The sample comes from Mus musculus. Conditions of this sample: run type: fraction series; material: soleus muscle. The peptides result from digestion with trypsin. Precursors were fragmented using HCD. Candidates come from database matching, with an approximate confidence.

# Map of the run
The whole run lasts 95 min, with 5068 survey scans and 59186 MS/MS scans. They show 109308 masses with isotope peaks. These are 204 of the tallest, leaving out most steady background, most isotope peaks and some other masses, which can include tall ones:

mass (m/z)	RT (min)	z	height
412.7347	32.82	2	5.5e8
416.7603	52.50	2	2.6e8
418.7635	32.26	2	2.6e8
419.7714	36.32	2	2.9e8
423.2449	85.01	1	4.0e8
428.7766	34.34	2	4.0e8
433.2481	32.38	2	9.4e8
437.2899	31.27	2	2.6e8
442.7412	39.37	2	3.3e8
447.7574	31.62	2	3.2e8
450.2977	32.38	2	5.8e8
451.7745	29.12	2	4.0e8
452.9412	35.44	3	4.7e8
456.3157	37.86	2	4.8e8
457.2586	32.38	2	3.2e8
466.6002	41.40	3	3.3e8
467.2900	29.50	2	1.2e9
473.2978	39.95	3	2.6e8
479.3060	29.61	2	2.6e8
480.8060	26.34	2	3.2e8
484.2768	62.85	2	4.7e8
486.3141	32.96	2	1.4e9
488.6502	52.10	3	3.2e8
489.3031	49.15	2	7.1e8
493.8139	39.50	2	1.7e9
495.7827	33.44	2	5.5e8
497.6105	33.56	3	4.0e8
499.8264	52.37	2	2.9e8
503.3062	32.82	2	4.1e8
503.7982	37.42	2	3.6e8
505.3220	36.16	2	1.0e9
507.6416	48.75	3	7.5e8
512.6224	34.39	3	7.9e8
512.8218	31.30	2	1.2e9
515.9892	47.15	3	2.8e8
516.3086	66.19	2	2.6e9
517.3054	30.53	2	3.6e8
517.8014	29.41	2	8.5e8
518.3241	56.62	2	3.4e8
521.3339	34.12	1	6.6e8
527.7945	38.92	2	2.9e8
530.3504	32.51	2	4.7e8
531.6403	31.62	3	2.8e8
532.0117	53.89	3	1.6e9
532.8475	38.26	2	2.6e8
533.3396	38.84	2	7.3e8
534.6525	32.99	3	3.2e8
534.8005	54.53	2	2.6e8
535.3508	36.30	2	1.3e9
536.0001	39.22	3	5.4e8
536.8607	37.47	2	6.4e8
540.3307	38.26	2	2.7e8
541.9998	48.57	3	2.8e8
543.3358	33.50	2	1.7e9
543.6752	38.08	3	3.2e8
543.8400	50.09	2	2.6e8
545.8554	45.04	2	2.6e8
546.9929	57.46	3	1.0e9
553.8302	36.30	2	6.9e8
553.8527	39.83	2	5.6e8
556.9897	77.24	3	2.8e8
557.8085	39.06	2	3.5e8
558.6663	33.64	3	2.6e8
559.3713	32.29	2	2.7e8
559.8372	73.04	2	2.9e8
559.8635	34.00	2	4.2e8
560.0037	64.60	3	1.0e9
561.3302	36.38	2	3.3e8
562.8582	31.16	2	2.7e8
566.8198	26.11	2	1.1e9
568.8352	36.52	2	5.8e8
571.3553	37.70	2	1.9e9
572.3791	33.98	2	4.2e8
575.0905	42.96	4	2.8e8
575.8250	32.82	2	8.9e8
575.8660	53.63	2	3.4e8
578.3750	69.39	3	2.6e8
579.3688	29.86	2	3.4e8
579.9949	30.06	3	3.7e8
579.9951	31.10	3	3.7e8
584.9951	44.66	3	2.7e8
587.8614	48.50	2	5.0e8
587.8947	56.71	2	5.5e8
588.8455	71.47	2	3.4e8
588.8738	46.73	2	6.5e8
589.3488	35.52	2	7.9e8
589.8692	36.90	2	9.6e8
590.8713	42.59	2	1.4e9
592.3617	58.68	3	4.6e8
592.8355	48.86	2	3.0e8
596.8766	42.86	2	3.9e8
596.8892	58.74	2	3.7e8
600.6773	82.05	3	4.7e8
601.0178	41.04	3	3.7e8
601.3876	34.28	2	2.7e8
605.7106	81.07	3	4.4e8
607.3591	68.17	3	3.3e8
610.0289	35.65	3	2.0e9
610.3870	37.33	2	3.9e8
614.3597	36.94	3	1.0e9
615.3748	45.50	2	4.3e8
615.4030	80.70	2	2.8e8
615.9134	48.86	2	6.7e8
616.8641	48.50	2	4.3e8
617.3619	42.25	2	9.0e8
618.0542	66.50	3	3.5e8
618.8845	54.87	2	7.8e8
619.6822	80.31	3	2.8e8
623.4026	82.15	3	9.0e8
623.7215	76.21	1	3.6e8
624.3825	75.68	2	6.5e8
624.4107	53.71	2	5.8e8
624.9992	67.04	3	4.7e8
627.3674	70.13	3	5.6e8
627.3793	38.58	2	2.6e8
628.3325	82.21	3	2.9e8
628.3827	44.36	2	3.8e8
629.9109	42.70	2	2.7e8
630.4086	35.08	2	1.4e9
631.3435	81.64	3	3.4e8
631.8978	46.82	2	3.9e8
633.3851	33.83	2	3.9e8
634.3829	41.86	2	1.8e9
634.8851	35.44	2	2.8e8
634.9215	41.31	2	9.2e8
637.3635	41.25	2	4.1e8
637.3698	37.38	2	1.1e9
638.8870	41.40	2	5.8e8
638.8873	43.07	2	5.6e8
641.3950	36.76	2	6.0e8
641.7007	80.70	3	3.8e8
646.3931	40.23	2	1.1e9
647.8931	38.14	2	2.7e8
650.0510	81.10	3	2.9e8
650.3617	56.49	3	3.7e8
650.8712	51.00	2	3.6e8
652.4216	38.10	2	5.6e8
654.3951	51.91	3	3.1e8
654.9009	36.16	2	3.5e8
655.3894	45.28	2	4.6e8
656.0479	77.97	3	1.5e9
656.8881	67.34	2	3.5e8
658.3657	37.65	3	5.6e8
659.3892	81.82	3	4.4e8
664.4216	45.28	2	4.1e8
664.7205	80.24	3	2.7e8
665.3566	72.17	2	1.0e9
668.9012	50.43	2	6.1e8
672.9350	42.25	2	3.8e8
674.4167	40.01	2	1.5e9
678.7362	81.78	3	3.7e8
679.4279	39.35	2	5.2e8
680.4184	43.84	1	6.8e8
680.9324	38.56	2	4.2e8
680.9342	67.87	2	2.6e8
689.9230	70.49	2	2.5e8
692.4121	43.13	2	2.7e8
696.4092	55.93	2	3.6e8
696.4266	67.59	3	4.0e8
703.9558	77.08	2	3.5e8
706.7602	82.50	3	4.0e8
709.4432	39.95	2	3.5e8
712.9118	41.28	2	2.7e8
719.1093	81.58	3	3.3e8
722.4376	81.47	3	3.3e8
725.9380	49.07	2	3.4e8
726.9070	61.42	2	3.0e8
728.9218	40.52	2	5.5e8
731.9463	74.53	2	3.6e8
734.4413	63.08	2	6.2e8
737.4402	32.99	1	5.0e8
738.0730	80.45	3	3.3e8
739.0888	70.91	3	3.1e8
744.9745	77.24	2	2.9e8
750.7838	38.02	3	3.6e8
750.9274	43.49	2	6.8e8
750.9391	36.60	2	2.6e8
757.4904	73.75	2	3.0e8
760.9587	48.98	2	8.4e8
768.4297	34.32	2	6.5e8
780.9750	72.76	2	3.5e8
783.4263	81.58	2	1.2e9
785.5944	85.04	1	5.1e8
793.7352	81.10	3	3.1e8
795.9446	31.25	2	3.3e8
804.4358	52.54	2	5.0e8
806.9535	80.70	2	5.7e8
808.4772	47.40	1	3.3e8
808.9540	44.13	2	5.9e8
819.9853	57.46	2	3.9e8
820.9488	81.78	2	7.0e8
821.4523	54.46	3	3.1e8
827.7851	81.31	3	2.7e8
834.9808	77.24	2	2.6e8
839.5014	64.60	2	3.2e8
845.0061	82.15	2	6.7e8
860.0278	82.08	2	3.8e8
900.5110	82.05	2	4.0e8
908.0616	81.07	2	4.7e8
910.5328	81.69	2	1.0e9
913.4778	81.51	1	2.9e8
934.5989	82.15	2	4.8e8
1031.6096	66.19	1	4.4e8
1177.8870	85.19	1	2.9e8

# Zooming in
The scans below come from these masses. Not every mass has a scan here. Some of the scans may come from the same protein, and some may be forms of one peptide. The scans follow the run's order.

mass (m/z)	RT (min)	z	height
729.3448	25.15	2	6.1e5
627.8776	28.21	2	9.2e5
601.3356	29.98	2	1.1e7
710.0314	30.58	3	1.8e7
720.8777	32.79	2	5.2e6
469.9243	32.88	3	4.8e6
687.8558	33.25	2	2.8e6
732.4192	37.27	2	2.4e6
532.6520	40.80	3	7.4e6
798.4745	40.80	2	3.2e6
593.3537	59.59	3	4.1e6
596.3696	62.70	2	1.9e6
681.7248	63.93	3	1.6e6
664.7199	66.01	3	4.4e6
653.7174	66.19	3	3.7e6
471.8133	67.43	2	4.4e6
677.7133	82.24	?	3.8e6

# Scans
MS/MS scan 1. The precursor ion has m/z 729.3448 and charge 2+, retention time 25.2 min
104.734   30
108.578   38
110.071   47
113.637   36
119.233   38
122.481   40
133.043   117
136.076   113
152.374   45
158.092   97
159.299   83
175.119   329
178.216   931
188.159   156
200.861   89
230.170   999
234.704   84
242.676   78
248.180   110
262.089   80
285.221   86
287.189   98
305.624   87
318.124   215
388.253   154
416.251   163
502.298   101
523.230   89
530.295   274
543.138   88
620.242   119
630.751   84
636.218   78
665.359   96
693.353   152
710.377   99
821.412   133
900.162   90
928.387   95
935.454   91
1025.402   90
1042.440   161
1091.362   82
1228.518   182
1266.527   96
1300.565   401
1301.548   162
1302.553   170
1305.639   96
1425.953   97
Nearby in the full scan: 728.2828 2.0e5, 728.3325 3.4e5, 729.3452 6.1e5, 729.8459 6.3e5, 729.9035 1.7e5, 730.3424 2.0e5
Fragment ions: [(133.043, "immonium C(cam)"), (136.076, "immonium Y"), (158.092, "y(1)-NH3"), (175.119, "y(1)"), (230.170, "tag ion"), (318.124, "y(2)-NH3"), (388.253, "a(1)"), (416.251, "b(1)"), (502.298, "a(2)"), (523.230, "y(4)"), (530.295, "b(2)"), (620.242, "y(5)-NH3"), (665.359, "a(3)"), (693.353, "b(3)"), (821.412, "b(4)"), (928.387, "y(7)"), (935.454, "b(5)"), (1025.402, "y(8)-NH3"), (1042.440, "y(8)"), (1266.527, "b(8)-NH3")]
Top hit: [TMT6plex]-WNYQNSTC[Carbamidomethyl]R, 99%
Protein: Protease 1 (P15636, Achromobacter lyticus), a common contaminant

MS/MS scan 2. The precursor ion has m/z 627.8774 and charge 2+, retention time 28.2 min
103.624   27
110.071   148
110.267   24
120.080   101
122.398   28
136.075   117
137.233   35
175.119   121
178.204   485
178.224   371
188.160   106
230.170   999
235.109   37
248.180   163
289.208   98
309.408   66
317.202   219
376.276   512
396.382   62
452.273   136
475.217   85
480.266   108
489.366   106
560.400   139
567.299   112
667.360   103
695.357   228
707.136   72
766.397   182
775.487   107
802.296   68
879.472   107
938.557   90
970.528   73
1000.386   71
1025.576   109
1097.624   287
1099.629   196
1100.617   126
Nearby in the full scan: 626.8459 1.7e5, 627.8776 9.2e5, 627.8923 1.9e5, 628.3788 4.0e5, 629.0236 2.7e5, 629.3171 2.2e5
Fragment ions: [(136.075, "immonium Y"), (230.170, "tag ion"), (289.208, "a(1)"), (317.202, "b(1)"), (376.276, "y(1)"), (452.273, "a(2)"), (480.266, "b(2)"), (489.366, "y(2)"), (560.400, "y(3)"), (567.299, "b(3)"), (667.360, "a(4)"), (695.357, "b(4)"), (766.397, "b(5)"), (775.487, "y(5)"), (879.472, "b(6)"), (938.557, "y(6)")]
Top hit: [TMT6plex]-SYSQALK[TMT6plex], 99%
Protein: Protein unc-45 homolog B (Unc45b, Q8CGY6)

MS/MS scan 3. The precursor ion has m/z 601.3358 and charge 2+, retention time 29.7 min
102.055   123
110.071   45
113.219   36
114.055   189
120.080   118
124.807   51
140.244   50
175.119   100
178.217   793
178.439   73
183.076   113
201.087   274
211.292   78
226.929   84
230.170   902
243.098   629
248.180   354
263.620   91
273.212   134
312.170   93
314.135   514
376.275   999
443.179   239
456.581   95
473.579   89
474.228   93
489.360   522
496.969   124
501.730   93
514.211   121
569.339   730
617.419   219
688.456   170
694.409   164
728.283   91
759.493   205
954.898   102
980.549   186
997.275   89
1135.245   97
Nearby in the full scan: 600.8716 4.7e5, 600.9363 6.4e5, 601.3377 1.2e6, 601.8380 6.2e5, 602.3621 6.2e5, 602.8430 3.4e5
Fragment ions: [(102.055, "immonium E"), (114.055, "b(1)"), (183.076, "int(EA-H2O)"), (201.087, "int(EA)"), (230.170, "tag ion"), (243.098, "b(2)"), (314.135, "b(3)"), (376.275, "y(1)"), (443.179, "b(4)"), (489.360, "y(2)"), (514.211, "b(5)"), (617.419, "y(3)"), (688.456, "y(4)"), (759.493, "y(5)")]
Top hit: [Acetyl]-AEAEAAQLK[TMT6plex], 99%
Protein: Protein unc-45 homolog B (Unc45b, Q8CGY6)

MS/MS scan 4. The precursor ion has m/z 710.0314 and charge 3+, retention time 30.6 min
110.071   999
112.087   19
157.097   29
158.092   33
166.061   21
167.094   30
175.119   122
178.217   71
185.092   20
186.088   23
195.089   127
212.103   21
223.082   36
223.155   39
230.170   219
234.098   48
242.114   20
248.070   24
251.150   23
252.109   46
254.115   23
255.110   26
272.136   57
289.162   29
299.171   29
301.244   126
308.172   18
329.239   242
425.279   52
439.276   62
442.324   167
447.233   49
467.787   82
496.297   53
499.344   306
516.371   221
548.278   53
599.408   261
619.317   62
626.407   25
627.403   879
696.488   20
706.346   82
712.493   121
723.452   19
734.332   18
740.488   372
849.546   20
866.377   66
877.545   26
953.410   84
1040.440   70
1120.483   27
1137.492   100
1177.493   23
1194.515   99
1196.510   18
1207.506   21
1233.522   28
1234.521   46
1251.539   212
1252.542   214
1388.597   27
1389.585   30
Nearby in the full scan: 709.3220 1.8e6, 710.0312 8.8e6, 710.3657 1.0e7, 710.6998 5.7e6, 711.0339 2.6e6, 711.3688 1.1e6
Fragment ions: [(110.071, "immonium H"), (112.087, "immonium R-NH3"), (157.097, "int(PS-CO)"), (158.092, "y(1)-NH3"), (167.094, "int(HG-CO)"), (175.119, "y(1)"), (185.092, "int(PS)"), (186.088, "int(GQ)"), (195.089, "int(HG)"), (212.103, "int(GGP)"), (223.155, "int(LH-CO)"), (230.170, "tag ion"), (242.114, "int(GPS)"), (248.070, "int(SC[Carbamidomethyl])"), (251.150, "int(LH)"), (252.109, "int(HGG)"), (272.136, "y(2)-NH3"), (289.162, "y(2)"), (299.171, "int(LGQ)"), (301.244, "a(1)"), (308.172, "int(LHG)"), (329.239, "b(1)"), (439.276, "b(6)(2+)"), (442.324, "b(2)"), (447.233, "y(4)"), (467.787, "b(7)(2+)"), (496.297, "b(8)(2+)"), (499.344, "b(3)"), (548.278, "y(5)"), (599.408, "a(4)"), (619.317, "y(6)"), (627.403, "b(4)"), (706.346, "y(7)"), (712.493, "a(5)"), (740.488, "b(5)"), (849.546, "a(6)"), (866.377, "y(8)"), (877.545, "b(6)"), (953.410, "y(9)"), (1040.440, "y(10)"), (1137.492, "y(11)"), (1177.493, "y(12)-NH3"), (1194.515, "y(12)"), (1233.522, "y(13)-H2O"), (1234.521, "y(13)-NH3"), (1251.539, "y(13)"), (1252.542, "y(13) isotope"), (1388.597, "y(14)")]
Top hit: [TMT6plex]-VLGQLHGGPSSC[Carbamidomethyl]SATGTNR, 99%
Protein: Protease 1 (P15636, Achromobacter lyticus), a common contaminant

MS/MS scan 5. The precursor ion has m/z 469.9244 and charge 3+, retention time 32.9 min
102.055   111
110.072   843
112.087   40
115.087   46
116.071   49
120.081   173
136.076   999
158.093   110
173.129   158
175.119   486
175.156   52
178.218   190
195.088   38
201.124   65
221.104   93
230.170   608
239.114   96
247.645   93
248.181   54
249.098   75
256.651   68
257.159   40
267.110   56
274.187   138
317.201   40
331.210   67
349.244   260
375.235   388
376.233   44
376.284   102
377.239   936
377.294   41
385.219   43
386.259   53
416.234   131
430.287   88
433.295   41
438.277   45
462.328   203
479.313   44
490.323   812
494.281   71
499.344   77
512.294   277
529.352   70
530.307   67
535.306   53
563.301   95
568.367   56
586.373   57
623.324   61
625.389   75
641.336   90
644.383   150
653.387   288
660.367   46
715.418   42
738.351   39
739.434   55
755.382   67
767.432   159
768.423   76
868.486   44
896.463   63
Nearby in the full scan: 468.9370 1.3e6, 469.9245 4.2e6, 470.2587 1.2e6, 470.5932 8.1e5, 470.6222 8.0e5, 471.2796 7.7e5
Fragment ions: [(102.055, "immonium E"), (110.072, "immonium H"), (112.087, "immonium R-NH3"), (120.081, "immonium F"), (136.076, "immonium Y"), (158.093, "y(1)-NH3"), (173.129, "int(TV-CO)"), (175.119, "y(1)"), (201.124, "int(TV)"), (221.104, "int(HT-H2O)"), (230.170, "tag ion"), (239.114, "int(HT)"), (247.645, "y(4)-H2O(2+)"), (249.098, "int(EH-H2O)"), (256.651, "y(4)(2+)"), (257.159, "y(2)-NH3"), (267.110, "int(EH)"), (274.187, "y(2)"), (349.244, "a(1)"), (375.235, "y(3)"), (377.239, "b(1)"), (462.328, "a(2)"), (490.323, "b(2)"), (494.281, "y(4)-H2O"), (512.294, "y(4)"), (623.324, "y(5)-H2O"), (625.389, "a(3)"), (641.336, "y(5)"), (653.387, "b(3)"), (738.351, "y(6)-NH3"), (739.434, "a(4)"), (755.382, "y(6)"), (767.432, "b(4)"), (896.463, "b(5)")]
Top hit: [TMT6plex]-FLYNEHTVR, 99%
Protein: Isoleucine--tRNA ligase, cytoplasmic (Iars1, Q8BU30)

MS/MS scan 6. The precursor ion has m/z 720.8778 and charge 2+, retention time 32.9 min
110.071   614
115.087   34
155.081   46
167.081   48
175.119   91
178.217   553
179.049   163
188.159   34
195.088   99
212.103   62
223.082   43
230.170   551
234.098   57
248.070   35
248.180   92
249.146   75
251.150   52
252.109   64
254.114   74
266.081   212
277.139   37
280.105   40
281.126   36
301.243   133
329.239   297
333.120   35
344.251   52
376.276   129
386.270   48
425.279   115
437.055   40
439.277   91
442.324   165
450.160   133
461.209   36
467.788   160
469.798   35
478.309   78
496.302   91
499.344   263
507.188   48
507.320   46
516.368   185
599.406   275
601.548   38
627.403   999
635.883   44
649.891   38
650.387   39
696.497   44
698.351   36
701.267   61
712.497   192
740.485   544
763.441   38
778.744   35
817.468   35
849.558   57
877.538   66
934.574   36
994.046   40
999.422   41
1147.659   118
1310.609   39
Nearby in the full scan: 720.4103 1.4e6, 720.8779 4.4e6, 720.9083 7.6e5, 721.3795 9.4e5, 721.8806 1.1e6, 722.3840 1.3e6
Compared with scan 4, the neutral mass is about 687.33 Da lighter. The peaks in common include that scan's b(2), b(3), b(4), b(5), b(6), b(6)(2+), b(7)(2+) and b(8)(2+). Shifted by that mass: that scan's y(8) to 179.049 (y(1) here), y(9) to 266.081 (y(2) here), y(12) to 507.188 (y(5) here), y(14) to 701.267 (y(7) here).
Fragment ions: [(110.071, "immonium H"), (155.081, "int(GP)"), (179.049, "y(1)"), (195.088, "int(HG)"), (212.103, "int(GGP)"), (230.170, "tag ion"), (248.070, "y(2)-H2O"), (251.150, "int(LH)"), (252.109, "int(HGG)"), (266.081, "y(2)"), (301.243, "a(1)"), (329.239, "b(1)"), (439.277, "b(6)(2+)"), (442.324, "b(2)"), (467.788, "b(7)(2+)"), (496.302, "b(8)(2+)"), (499.344, "b(3)"), (507.188, "y(5)"), (599.406, "a(4)"), (627.403, "b(4)"), (701.267, "y(7)"), (712.497, "a(5)"), (740.485, "b(5)"), (877.538, "b(6)"), (934.574, "b(7)"), (999.422, "y(10)")]
Top hit: [TMT6plex]-VLGQLHGGPSSC[Carbamidomethyl], 99%
Protein: Protease 1 (P15636, Achromobacter lyticus), a common contaminant

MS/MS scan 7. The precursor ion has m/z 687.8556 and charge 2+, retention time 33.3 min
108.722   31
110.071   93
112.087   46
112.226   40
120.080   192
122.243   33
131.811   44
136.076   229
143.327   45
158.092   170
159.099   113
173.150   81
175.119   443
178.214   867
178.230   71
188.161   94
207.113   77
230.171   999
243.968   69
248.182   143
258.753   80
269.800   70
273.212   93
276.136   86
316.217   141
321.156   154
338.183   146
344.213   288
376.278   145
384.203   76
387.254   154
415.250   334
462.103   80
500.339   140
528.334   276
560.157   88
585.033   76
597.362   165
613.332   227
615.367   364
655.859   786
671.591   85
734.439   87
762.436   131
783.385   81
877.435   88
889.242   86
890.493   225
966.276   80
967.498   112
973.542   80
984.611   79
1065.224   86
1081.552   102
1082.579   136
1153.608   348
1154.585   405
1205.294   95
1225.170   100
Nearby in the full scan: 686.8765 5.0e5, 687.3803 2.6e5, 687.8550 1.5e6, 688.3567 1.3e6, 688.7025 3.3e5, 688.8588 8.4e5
Fragment ions: [(112.087, "immonium R-NH3"), (120.080, "immonium F"), (136.076, "immonium Y"), (158.092, "y(1)-NH3"), (175.119, "y(1)"), (230.171, "tag ion"), (316.217, "a(1)"), (321.156, "y(2)-NH3"), (338.183, "y(2)"), (344.213, "b(1)"), (387.254, "a(2)"), (415.250, "b(2)"), (500.339, "a(3)"), (528.334, "b(3)"), (597.362, "b(4)-H2O"), (615.367, "b(4)"), (655.859, "p-CH4SO(2+)"), (734.439, "a(5)"), (762.436, "b(5)"), (890.493, "b(6)"), (967.498, "y(8)-CH4SO")]
Top hit: [TMT6plex]-NAISFQM[Oxidation]YR, 99%
Protein: Enoyl-CoA delta isomerase 2 (Eci2, Q9WUR2)

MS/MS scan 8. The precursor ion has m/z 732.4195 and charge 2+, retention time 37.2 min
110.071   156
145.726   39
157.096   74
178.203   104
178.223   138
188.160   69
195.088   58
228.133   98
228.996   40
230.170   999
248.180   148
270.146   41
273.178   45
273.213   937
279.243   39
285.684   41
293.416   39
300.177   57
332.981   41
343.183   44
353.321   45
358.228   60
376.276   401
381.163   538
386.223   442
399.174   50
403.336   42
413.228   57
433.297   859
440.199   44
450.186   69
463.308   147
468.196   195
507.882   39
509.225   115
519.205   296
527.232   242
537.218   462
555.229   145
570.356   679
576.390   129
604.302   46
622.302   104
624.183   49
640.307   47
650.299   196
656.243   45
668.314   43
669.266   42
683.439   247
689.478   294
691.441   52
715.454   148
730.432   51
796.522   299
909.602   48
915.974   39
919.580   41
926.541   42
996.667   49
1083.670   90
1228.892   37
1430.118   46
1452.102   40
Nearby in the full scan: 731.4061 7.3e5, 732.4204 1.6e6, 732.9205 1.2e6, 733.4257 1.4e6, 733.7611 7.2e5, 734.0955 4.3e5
Fragment ions: [(110.071, "immonium H"), (195.088, "int(HG)"), (230.170, "tag ion"), (376.276, "y(1)"), (381.163, "b(1)"), (433.297, "y(2)"), (440.199, "a(2)"), (450.186, "b(2)-H2O"), (468.196, "b(2)"), (527.232, "a(3)"), (537.218, "b(3)-H2O"), (555.229, "b(3)"), (570.356, "y(3)"), (650.299, "b(4)-H2O"), (668.314, "b(4)"), (683.439, "y(4)"), (796.522, "y(5)"), (909.602, "y(6)"), (1083.670, "y(8)")]
Top hit: [TMT6plex]-C[Trioxidation]SSILLHGK[TMT6plex], 90%
Protein: Sodium/potassium-transporting ATPase subunit alpha-1 (Atp1a1, Q8VDN2)

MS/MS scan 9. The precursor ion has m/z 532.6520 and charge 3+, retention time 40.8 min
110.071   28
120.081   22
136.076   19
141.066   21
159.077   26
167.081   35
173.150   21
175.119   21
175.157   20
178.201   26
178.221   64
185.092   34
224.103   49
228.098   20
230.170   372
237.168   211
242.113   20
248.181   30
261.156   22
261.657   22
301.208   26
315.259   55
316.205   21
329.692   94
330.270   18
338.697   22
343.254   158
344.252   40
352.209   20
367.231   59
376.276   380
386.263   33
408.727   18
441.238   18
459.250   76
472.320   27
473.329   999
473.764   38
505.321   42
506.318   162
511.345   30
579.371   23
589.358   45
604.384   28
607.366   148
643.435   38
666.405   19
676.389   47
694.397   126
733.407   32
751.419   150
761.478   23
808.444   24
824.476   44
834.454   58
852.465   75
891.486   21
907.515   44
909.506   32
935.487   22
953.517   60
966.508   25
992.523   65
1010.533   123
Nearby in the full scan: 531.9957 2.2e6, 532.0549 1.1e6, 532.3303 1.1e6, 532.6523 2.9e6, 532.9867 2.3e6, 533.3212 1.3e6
Fragment ions: [(136.076, "immonium Y"), (141.066, "int(GT-H2O)"), (159.077, "int(GT)"), (230.170, "tag ion"), (237.168, "y(2)(2+)"), (315.259, "a(1)"), (343.254, "b(1)"), (376.276, "y(1)"), (473.329, "y(2)"), (506.318, "b(2)"), (579.371, "a(3)"), (589.358, "b(3)-H2O"), (607.366, "b(3)"), (643.435, "y(4)"), (666.405, "a(4)"), (676.389, "b(4)-H2O"), (694.397, "b(4)"), (733.407, "b(5)-H2O"), (751.419, "b(5)"), (824.476, "a(6)"), (834.454, "b(6)-H2O"), (852.465, "b(6)"), (953.517, "b(7)"), (992.523, "b(8)-H2O"), (1010.533, "b(8)")]
Top hit: [TMT6plex]-IYTSGTTGLPK[TMT6plex], 98%
Protein: Long-chain fatty acid transport protein 1 (Slc27a1, Q60714) (or a close relative)

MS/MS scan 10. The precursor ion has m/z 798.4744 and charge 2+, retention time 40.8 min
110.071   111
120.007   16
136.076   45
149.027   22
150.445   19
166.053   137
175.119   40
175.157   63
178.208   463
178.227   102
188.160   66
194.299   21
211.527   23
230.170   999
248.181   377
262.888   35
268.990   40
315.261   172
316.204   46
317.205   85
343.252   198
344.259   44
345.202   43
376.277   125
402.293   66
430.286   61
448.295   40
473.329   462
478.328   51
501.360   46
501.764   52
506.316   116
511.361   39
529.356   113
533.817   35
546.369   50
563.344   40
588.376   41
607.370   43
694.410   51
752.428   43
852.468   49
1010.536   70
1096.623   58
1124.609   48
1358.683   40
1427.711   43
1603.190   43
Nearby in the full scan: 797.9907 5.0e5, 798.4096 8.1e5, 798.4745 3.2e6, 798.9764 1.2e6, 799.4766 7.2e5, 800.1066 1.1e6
The same neutral mass as scan 9, in a different charge state and at about the same time. The peaks in common include that scan's b(1), b(2), b(3), b(4), b(6), b(8), y(1) and y(2).
Fragment ions: [(136.076, "immonium Y"), (230.170, "tag ion"), (315.261, "a(1)"), (343.252, "b(1)"), (376.277, "y(1)"), (473.329, "y(2)"), (478.328, "a(2)"), (506.316, "b(2)"), (607.370, "b(3)"), (694.410, "b(4)"), (852.468, "b(6)"), (1010.536, "b(8)")]
Top hit: [TMT6plex]-IYTSGTTGLPK[TMT6plex], 98%
Protein: Long-chain fatty acid transport protein 1 (Slc27a1, Q60714) (or a close relative)

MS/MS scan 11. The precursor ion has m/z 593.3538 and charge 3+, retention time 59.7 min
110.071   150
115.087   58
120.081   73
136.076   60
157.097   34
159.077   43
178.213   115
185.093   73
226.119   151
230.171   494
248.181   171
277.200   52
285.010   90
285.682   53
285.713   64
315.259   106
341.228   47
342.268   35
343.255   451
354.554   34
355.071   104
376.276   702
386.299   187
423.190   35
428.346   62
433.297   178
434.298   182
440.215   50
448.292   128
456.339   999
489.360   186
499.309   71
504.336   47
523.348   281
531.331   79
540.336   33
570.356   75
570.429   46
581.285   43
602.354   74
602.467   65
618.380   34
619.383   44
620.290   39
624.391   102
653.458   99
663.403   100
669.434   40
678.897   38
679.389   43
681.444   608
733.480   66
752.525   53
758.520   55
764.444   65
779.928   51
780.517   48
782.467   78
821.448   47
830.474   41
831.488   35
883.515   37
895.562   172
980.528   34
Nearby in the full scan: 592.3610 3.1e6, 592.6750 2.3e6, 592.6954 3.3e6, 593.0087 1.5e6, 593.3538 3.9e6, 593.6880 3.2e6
Fragment ions: [(120.081, "immonium F"), (159.077, "int(TG)"), (226.119, "int(PQ)"), (230.171, "tag ion"), (315.259, "a(1)"), (343.255, "b(1)"), (376.276, "y(1)"), (428.346, "a(2)"), (440.215, "int(PQVD)"), (456.339, "b(2)"), (523.348, "y(2)"), (624.391, "y(3)"), (653.458, "a(4)"), (663.403, "y(4)-H2O"), (681.444, "b(4)"), (752.525, "a(5)"), (764.444, "y(5)-H2O"), (780.517, "b(5)"), (782.467, "y(5)"), (883.515, "y(6)"), (895.562, "b(6)"), (980.528, "y(7)-H2O")]
Top hit: [TMT6plex]-LLPQVDTTGTFK[TMT6plex], 99%
Protein: Long-chain fatty acid transport protein 1 (Slc27a1, Q60714)

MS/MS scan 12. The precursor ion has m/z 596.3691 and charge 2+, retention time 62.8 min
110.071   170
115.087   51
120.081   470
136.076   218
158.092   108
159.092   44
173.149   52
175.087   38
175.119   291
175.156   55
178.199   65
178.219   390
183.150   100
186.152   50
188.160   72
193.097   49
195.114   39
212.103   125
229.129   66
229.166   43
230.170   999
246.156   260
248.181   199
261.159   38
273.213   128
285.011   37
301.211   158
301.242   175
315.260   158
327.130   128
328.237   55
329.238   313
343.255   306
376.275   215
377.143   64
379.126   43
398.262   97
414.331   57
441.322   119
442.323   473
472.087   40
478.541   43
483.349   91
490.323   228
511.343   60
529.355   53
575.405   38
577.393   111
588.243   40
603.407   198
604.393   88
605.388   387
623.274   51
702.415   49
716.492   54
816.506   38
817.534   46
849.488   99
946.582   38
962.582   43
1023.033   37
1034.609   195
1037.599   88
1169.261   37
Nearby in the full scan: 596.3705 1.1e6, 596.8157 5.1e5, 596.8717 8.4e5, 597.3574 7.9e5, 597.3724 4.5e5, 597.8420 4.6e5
Fragment ions: [(120.081, "immonium F"), (158.092, "y(1)-NH3"), (175.119, "y(1)"), (229.129, "y(2)-NH3"), (230.170, "tag ion"), (246.156, "y(2)"), (315.260, "a(1)"), (343.255, "b(1)"), (490.323, "b(2)"), (603.407, "b(3)"), (702.415, "y(6)"), (716.492, "b(4)"), (817.534, "b(5)"), (849.488, "y(7)"), (946.582, "b(6)")]
Top hit: [TMT6plex]-LFILTEAR, 99%
Protein: Isoleucine--tRNA ligase, cytoplasmic (Iars1, Q8BU30)

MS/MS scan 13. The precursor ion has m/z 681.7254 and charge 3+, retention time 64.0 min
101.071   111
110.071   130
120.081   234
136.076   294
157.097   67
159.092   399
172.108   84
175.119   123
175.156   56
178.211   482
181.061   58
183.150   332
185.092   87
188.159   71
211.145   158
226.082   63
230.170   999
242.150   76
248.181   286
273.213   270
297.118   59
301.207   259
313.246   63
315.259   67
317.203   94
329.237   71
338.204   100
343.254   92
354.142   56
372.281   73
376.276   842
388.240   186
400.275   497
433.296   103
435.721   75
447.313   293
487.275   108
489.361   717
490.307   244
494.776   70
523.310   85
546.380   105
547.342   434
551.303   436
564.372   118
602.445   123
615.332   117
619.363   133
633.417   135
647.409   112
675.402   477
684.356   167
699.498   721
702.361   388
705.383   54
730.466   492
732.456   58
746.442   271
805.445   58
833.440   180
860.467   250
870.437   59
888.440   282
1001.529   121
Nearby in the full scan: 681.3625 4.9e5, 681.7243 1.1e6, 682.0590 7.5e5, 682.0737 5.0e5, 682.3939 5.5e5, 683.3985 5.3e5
Fragment ions: [(101.071, "immonium Q"), (159.092, "immonium W"), (230.170, "tag ion"), (273.213, "a(1)"), (301.207, "b(1)"), (376.276, "y(1)"), (447.313, "y(2)"), (487.275, "b(3)"), (546.380, "y(3)"), (615.332, "b(4)"), (633.417, "y(4)"), (684.356, "b(5)-H2O"), (702.361, "b(5)"), (730.466, "y(5)"), (870.437, "b(6)-H2O"), (888.440, "b(6)"), (1001.529, "b(7)")]
Top hit: [TMT6plex]-AGEQSWIQALPSVAK[TMT6plex], 99%
Protein: D-glutamate cyclase, mitochondrial (Dglucy, Q8BH86)

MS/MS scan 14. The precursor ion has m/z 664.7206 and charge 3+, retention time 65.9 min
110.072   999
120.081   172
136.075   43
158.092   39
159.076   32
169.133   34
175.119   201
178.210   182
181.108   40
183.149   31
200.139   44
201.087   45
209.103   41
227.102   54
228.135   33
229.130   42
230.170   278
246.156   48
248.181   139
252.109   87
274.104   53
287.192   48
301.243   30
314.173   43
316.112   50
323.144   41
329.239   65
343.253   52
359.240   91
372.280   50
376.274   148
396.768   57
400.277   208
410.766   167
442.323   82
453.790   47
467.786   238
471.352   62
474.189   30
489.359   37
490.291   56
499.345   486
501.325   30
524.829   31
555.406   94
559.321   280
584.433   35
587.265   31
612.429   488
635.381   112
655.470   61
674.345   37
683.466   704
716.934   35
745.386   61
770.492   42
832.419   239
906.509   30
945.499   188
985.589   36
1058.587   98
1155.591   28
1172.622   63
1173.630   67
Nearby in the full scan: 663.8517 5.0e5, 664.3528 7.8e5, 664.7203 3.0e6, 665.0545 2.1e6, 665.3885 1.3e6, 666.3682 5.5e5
Fragment ions: [(110.072, "immonium H"), (158.092, "y(1)-NH3"), (159.076, "int(SA)"), (175.119, "y(1)"), (181.108, "int(AH-CO)"), (200.139, "int(NL-CO)"), (201.087, "int(AE)"), (209.103, "int(AH)"), (228.135, "int(NL)"), (229.130, "y(2)-NH3"), (230.170, "tag ion"), (246.156, "y(2)"), (252.109, "int(HN)"), (274.104, "int(SAD)"), (287.192, "b(1)"), (314.173, "int(AEL)"), (316.112, "int(DAE)"), (323.144, "int(AHN)"), (359.240, "y(3)"), (372.280, "a(2)"), (400.277, "b(2)"), (410.766, "b(6)(2+)"), (467.786, "b(7)(2+)"), (471.352, "a(3)"), (499.345, "b(3)"), (559.321, "y(5)"), (584.433, "a(4)"), (612.429, "b(4)"), (655.470, "a(5)"), (674.345, "y(6)"), (683.466, "b(5)"), (745.386, "y(7)"), (832.419, "y(8)"), (945.499, "y(9)"), (1058.587, "y(10)"), (1155.591, "y(11)-NH3"), (1172.622, "y(11)"), (1173.630, "y(11) isotope")]
Top hit: [TMT6plex]-GLVIAHNLLSADAELAR, 99%
Protein: Protein unc-45 homolog B (Unc45b, Q8CGY6)

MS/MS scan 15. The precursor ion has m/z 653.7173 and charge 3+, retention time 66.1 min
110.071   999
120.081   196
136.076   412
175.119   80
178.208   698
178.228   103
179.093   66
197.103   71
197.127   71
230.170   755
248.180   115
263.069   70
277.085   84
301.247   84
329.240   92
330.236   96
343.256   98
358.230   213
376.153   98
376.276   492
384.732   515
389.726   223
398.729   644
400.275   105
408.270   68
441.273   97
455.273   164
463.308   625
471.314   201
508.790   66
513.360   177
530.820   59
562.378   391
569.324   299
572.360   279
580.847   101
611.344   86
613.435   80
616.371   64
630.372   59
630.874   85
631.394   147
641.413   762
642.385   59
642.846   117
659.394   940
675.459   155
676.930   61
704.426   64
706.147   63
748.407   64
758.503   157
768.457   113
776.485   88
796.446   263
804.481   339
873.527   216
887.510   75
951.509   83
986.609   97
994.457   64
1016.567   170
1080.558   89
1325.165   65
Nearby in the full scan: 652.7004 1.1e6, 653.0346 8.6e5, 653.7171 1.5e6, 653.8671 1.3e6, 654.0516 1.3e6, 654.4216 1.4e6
Fragment ions: [(110.071, "immonium H"), (230.170, "tag ion"), (263.069, "int(DM[Oxidation])"), (330.236, "a(1)"), (358.230, "b(1)"), (376.153, "int(LDM[Oxidation])"), (376.276, "y(1)"), (389.726, "b(5)-H2O(2+)"), (398.729, "b(5)(2+)"), (455.273, "b(6)(2+)"), (463.308, "y(2)"), (471.314, "b(2)"), (562.378, "y(3)"), (569.324, "b(8)(2+)"), (572.360, "b(3)"), (631.394, "a(4)"), (642.846, "b(9)(2+)"), (659.394, "b(4)"), (675.459, "y(4)"), (758.503, "y(5)-CH4SO"), (768.457, "a(5)"), (796.446, "b(5)"), (804.481, "y(5)-H2O"), (873.527, "y(6)-CH4SO"), (986.609, "y(7)-CH4SO")]
Top hit: [TMT6plex]-QITSHLLDM[Oxidation]LVSK[TMT6plex], 99%
Protein: Protein unc-45 homolog B (Unc45b, Q8CGY6)

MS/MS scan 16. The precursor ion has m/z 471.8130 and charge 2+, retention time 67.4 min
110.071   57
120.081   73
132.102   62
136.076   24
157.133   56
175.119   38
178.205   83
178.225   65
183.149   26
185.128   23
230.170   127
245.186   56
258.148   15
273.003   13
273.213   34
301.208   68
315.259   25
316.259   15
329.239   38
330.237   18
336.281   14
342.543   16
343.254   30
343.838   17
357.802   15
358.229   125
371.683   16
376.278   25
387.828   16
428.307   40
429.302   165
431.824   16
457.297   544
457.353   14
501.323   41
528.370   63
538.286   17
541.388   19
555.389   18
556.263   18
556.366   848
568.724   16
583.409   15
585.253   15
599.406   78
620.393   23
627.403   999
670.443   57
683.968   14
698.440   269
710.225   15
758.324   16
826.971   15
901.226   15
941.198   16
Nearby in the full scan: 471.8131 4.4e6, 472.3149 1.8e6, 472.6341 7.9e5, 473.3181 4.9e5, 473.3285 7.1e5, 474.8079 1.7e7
Fragment ions: [(132.102, "y(1)"), (157.133, "int(AL-CO)"), (185.128, "int(AL)"), (230.170, "tag ion"), (245.186, "y(2)"), (273.213, "a(1)"), (301.208, "b(1)"), (330.237, "a(2)"), (358.229, "b(2)"), (429.302, "a(3)"), (457.297, "b(3)"), (528.370, "a(4)"), (556.366, "b(4)"), (599.406, "a(5)"), (627.403, "b(5)"), (670.443, "a(6)"), (698.440, "b(6)")]
Top hit: [TMT6plex]-AGVVAALL, 99%
Protein: Long-chain fatty acid transport protein 1 (Slc27a1, Q60714)

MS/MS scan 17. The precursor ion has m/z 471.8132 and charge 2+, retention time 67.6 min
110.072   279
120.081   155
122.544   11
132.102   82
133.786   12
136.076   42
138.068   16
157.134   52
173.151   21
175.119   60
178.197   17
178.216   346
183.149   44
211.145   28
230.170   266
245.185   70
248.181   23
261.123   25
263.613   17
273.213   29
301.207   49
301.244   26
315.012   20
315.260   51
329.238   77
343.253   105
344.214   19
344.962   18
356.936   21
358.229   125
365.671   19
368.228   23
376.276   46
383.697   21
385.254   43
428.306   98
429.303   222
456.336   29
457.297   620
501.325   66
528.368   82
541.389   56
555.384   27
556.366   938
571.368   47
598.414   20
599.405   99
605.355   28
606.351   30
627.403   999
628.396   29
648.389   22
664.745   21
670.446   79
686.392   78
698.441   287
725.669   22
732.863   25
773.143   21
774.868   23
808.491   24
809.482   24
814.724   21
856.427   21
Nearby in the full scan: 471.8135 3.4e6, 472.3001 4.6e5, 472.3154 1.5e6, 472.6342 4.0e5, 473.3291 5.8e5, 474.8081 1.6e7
Same precursor as scan 16 and at about the same time. The peaks in common include scan 16's b(1), b(2), b(3), b(4), b(5), b(6), y(1) and y(2).
Fragment ions: [(132.102, "y(1)"), (230.170, "tag ion"), (245.185, "y(2)"), (273.213, "a(1)"), (301.207, "b(1)"), (358.229, "b(2)"), (429.303, "a(3)"), (457.297, "b(3)"), (528.368, "a(4)"), (556.366, "b(4)"), (599.405, "a(5)"), (627.403, "b(5)"), (670.446, "a(6)"), (698.441, "b(6)")]
Top hit: [TMT6plex]-AGVVAALL, 99%
Protein: Long-chain fatty acid transport protein 1 (Slc27a1, Q60714)

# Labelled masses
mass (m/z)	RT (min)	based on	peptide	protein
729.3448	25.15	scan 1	[TMT6plex]-WNYQNSTC[Carbamidomethyl]R	Protease 1 (P15636) of Achromobacter lyticus, a contaminant
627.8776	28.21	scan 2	[TMT6plex]-SYSQALK[TMT6plex]	Unc45b
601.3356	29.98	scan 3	[Acetyl]-AEAEAAQLK[TMT6plex]	Unc45b
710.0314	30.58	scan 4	[TMT6plex]-VLGQLHGGPSSC[Carbamidomethyl]SATGTNR	Protease 1 (P15636) of Achromobacter lyticus, a contaminant
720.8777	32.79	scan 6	[TMT6plex]-VLGQLHGGPSSC[Carbamidomethyl]	Protease 1 (P15636) of Achromobacter lyticus, a contaminant
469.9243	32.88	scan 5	[TMT6plex]-FLYNEHTVR	Iars1
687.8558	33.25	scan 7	[TMT6plex]-NAISFQM[Oxidation]YR	Eci2
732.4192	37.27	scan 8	[TMT6plex]-C[Trioxidation]SSILLHGK[TMT6plex]	Atp1a1
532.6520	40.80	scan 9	[TMT6plex]-IYTSGTTGLPK[TMT6plex]	Slc27a1 (or a close relative)
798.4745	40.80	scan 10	[TMT6plex]-IYTSGTTGLPK[TMT6plex]	Slc27a1 (or a close relative)
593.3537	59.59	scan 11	[TMT6plex]-LLPQVDTTGTFK[TMT6plex]	Slc27a1
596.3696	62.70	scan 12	[TMT6plex]-LFILTEAR	Iars1
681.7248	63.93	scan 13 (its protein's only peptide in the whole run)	[TMT6plex]-AGEQSWIQALPSVAK[TMT6plex]	Dglucy (rests on one peptide)
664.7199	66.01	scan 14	[TMT6plex]-GLVIAHNLLSADAELAR	Unc45b
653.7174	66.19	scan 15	[TMT6plex]-QITSHLLDM[Oxidation]LVSK[TMT6plex]	Unc45b
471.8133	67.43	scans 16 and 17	[TMT6plex]-AGVVAALL	Slc27a1
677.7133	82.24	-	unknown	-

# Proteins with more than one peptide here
- Scans 1, 4 and 6: 3 peptides of Protease 1 (P15636, Achromobacter lyticus), a common contaminant. These scans cover residues 278-286 and 410-428 of its 653 residues.
- Scans 2, 3, 14 and 15: 4 peptides of Protein unc-45 homolog B (Unc45b, Q8CGY6). These scans cover residues 2-10, 28-34, 277-289 and 868-884 of its 931 residues.
- Scans 5 and 12: 2 peptides of Isoleucine--tRNA ligase, cytoplasmic (Iars1, Q8BU30). These scans cover residues 255-262 and 678-686 of its 1262 residues.
- Scans 9, 10, 11, 16 and 17: 3 peptides of Long-chain fatty acid transport protein 1 (Slc27a1, Q60714). These scans cover residues 151-158, 247-257 and 587-598 of its 646 residues. 1 of the peptides could also come from a close relative.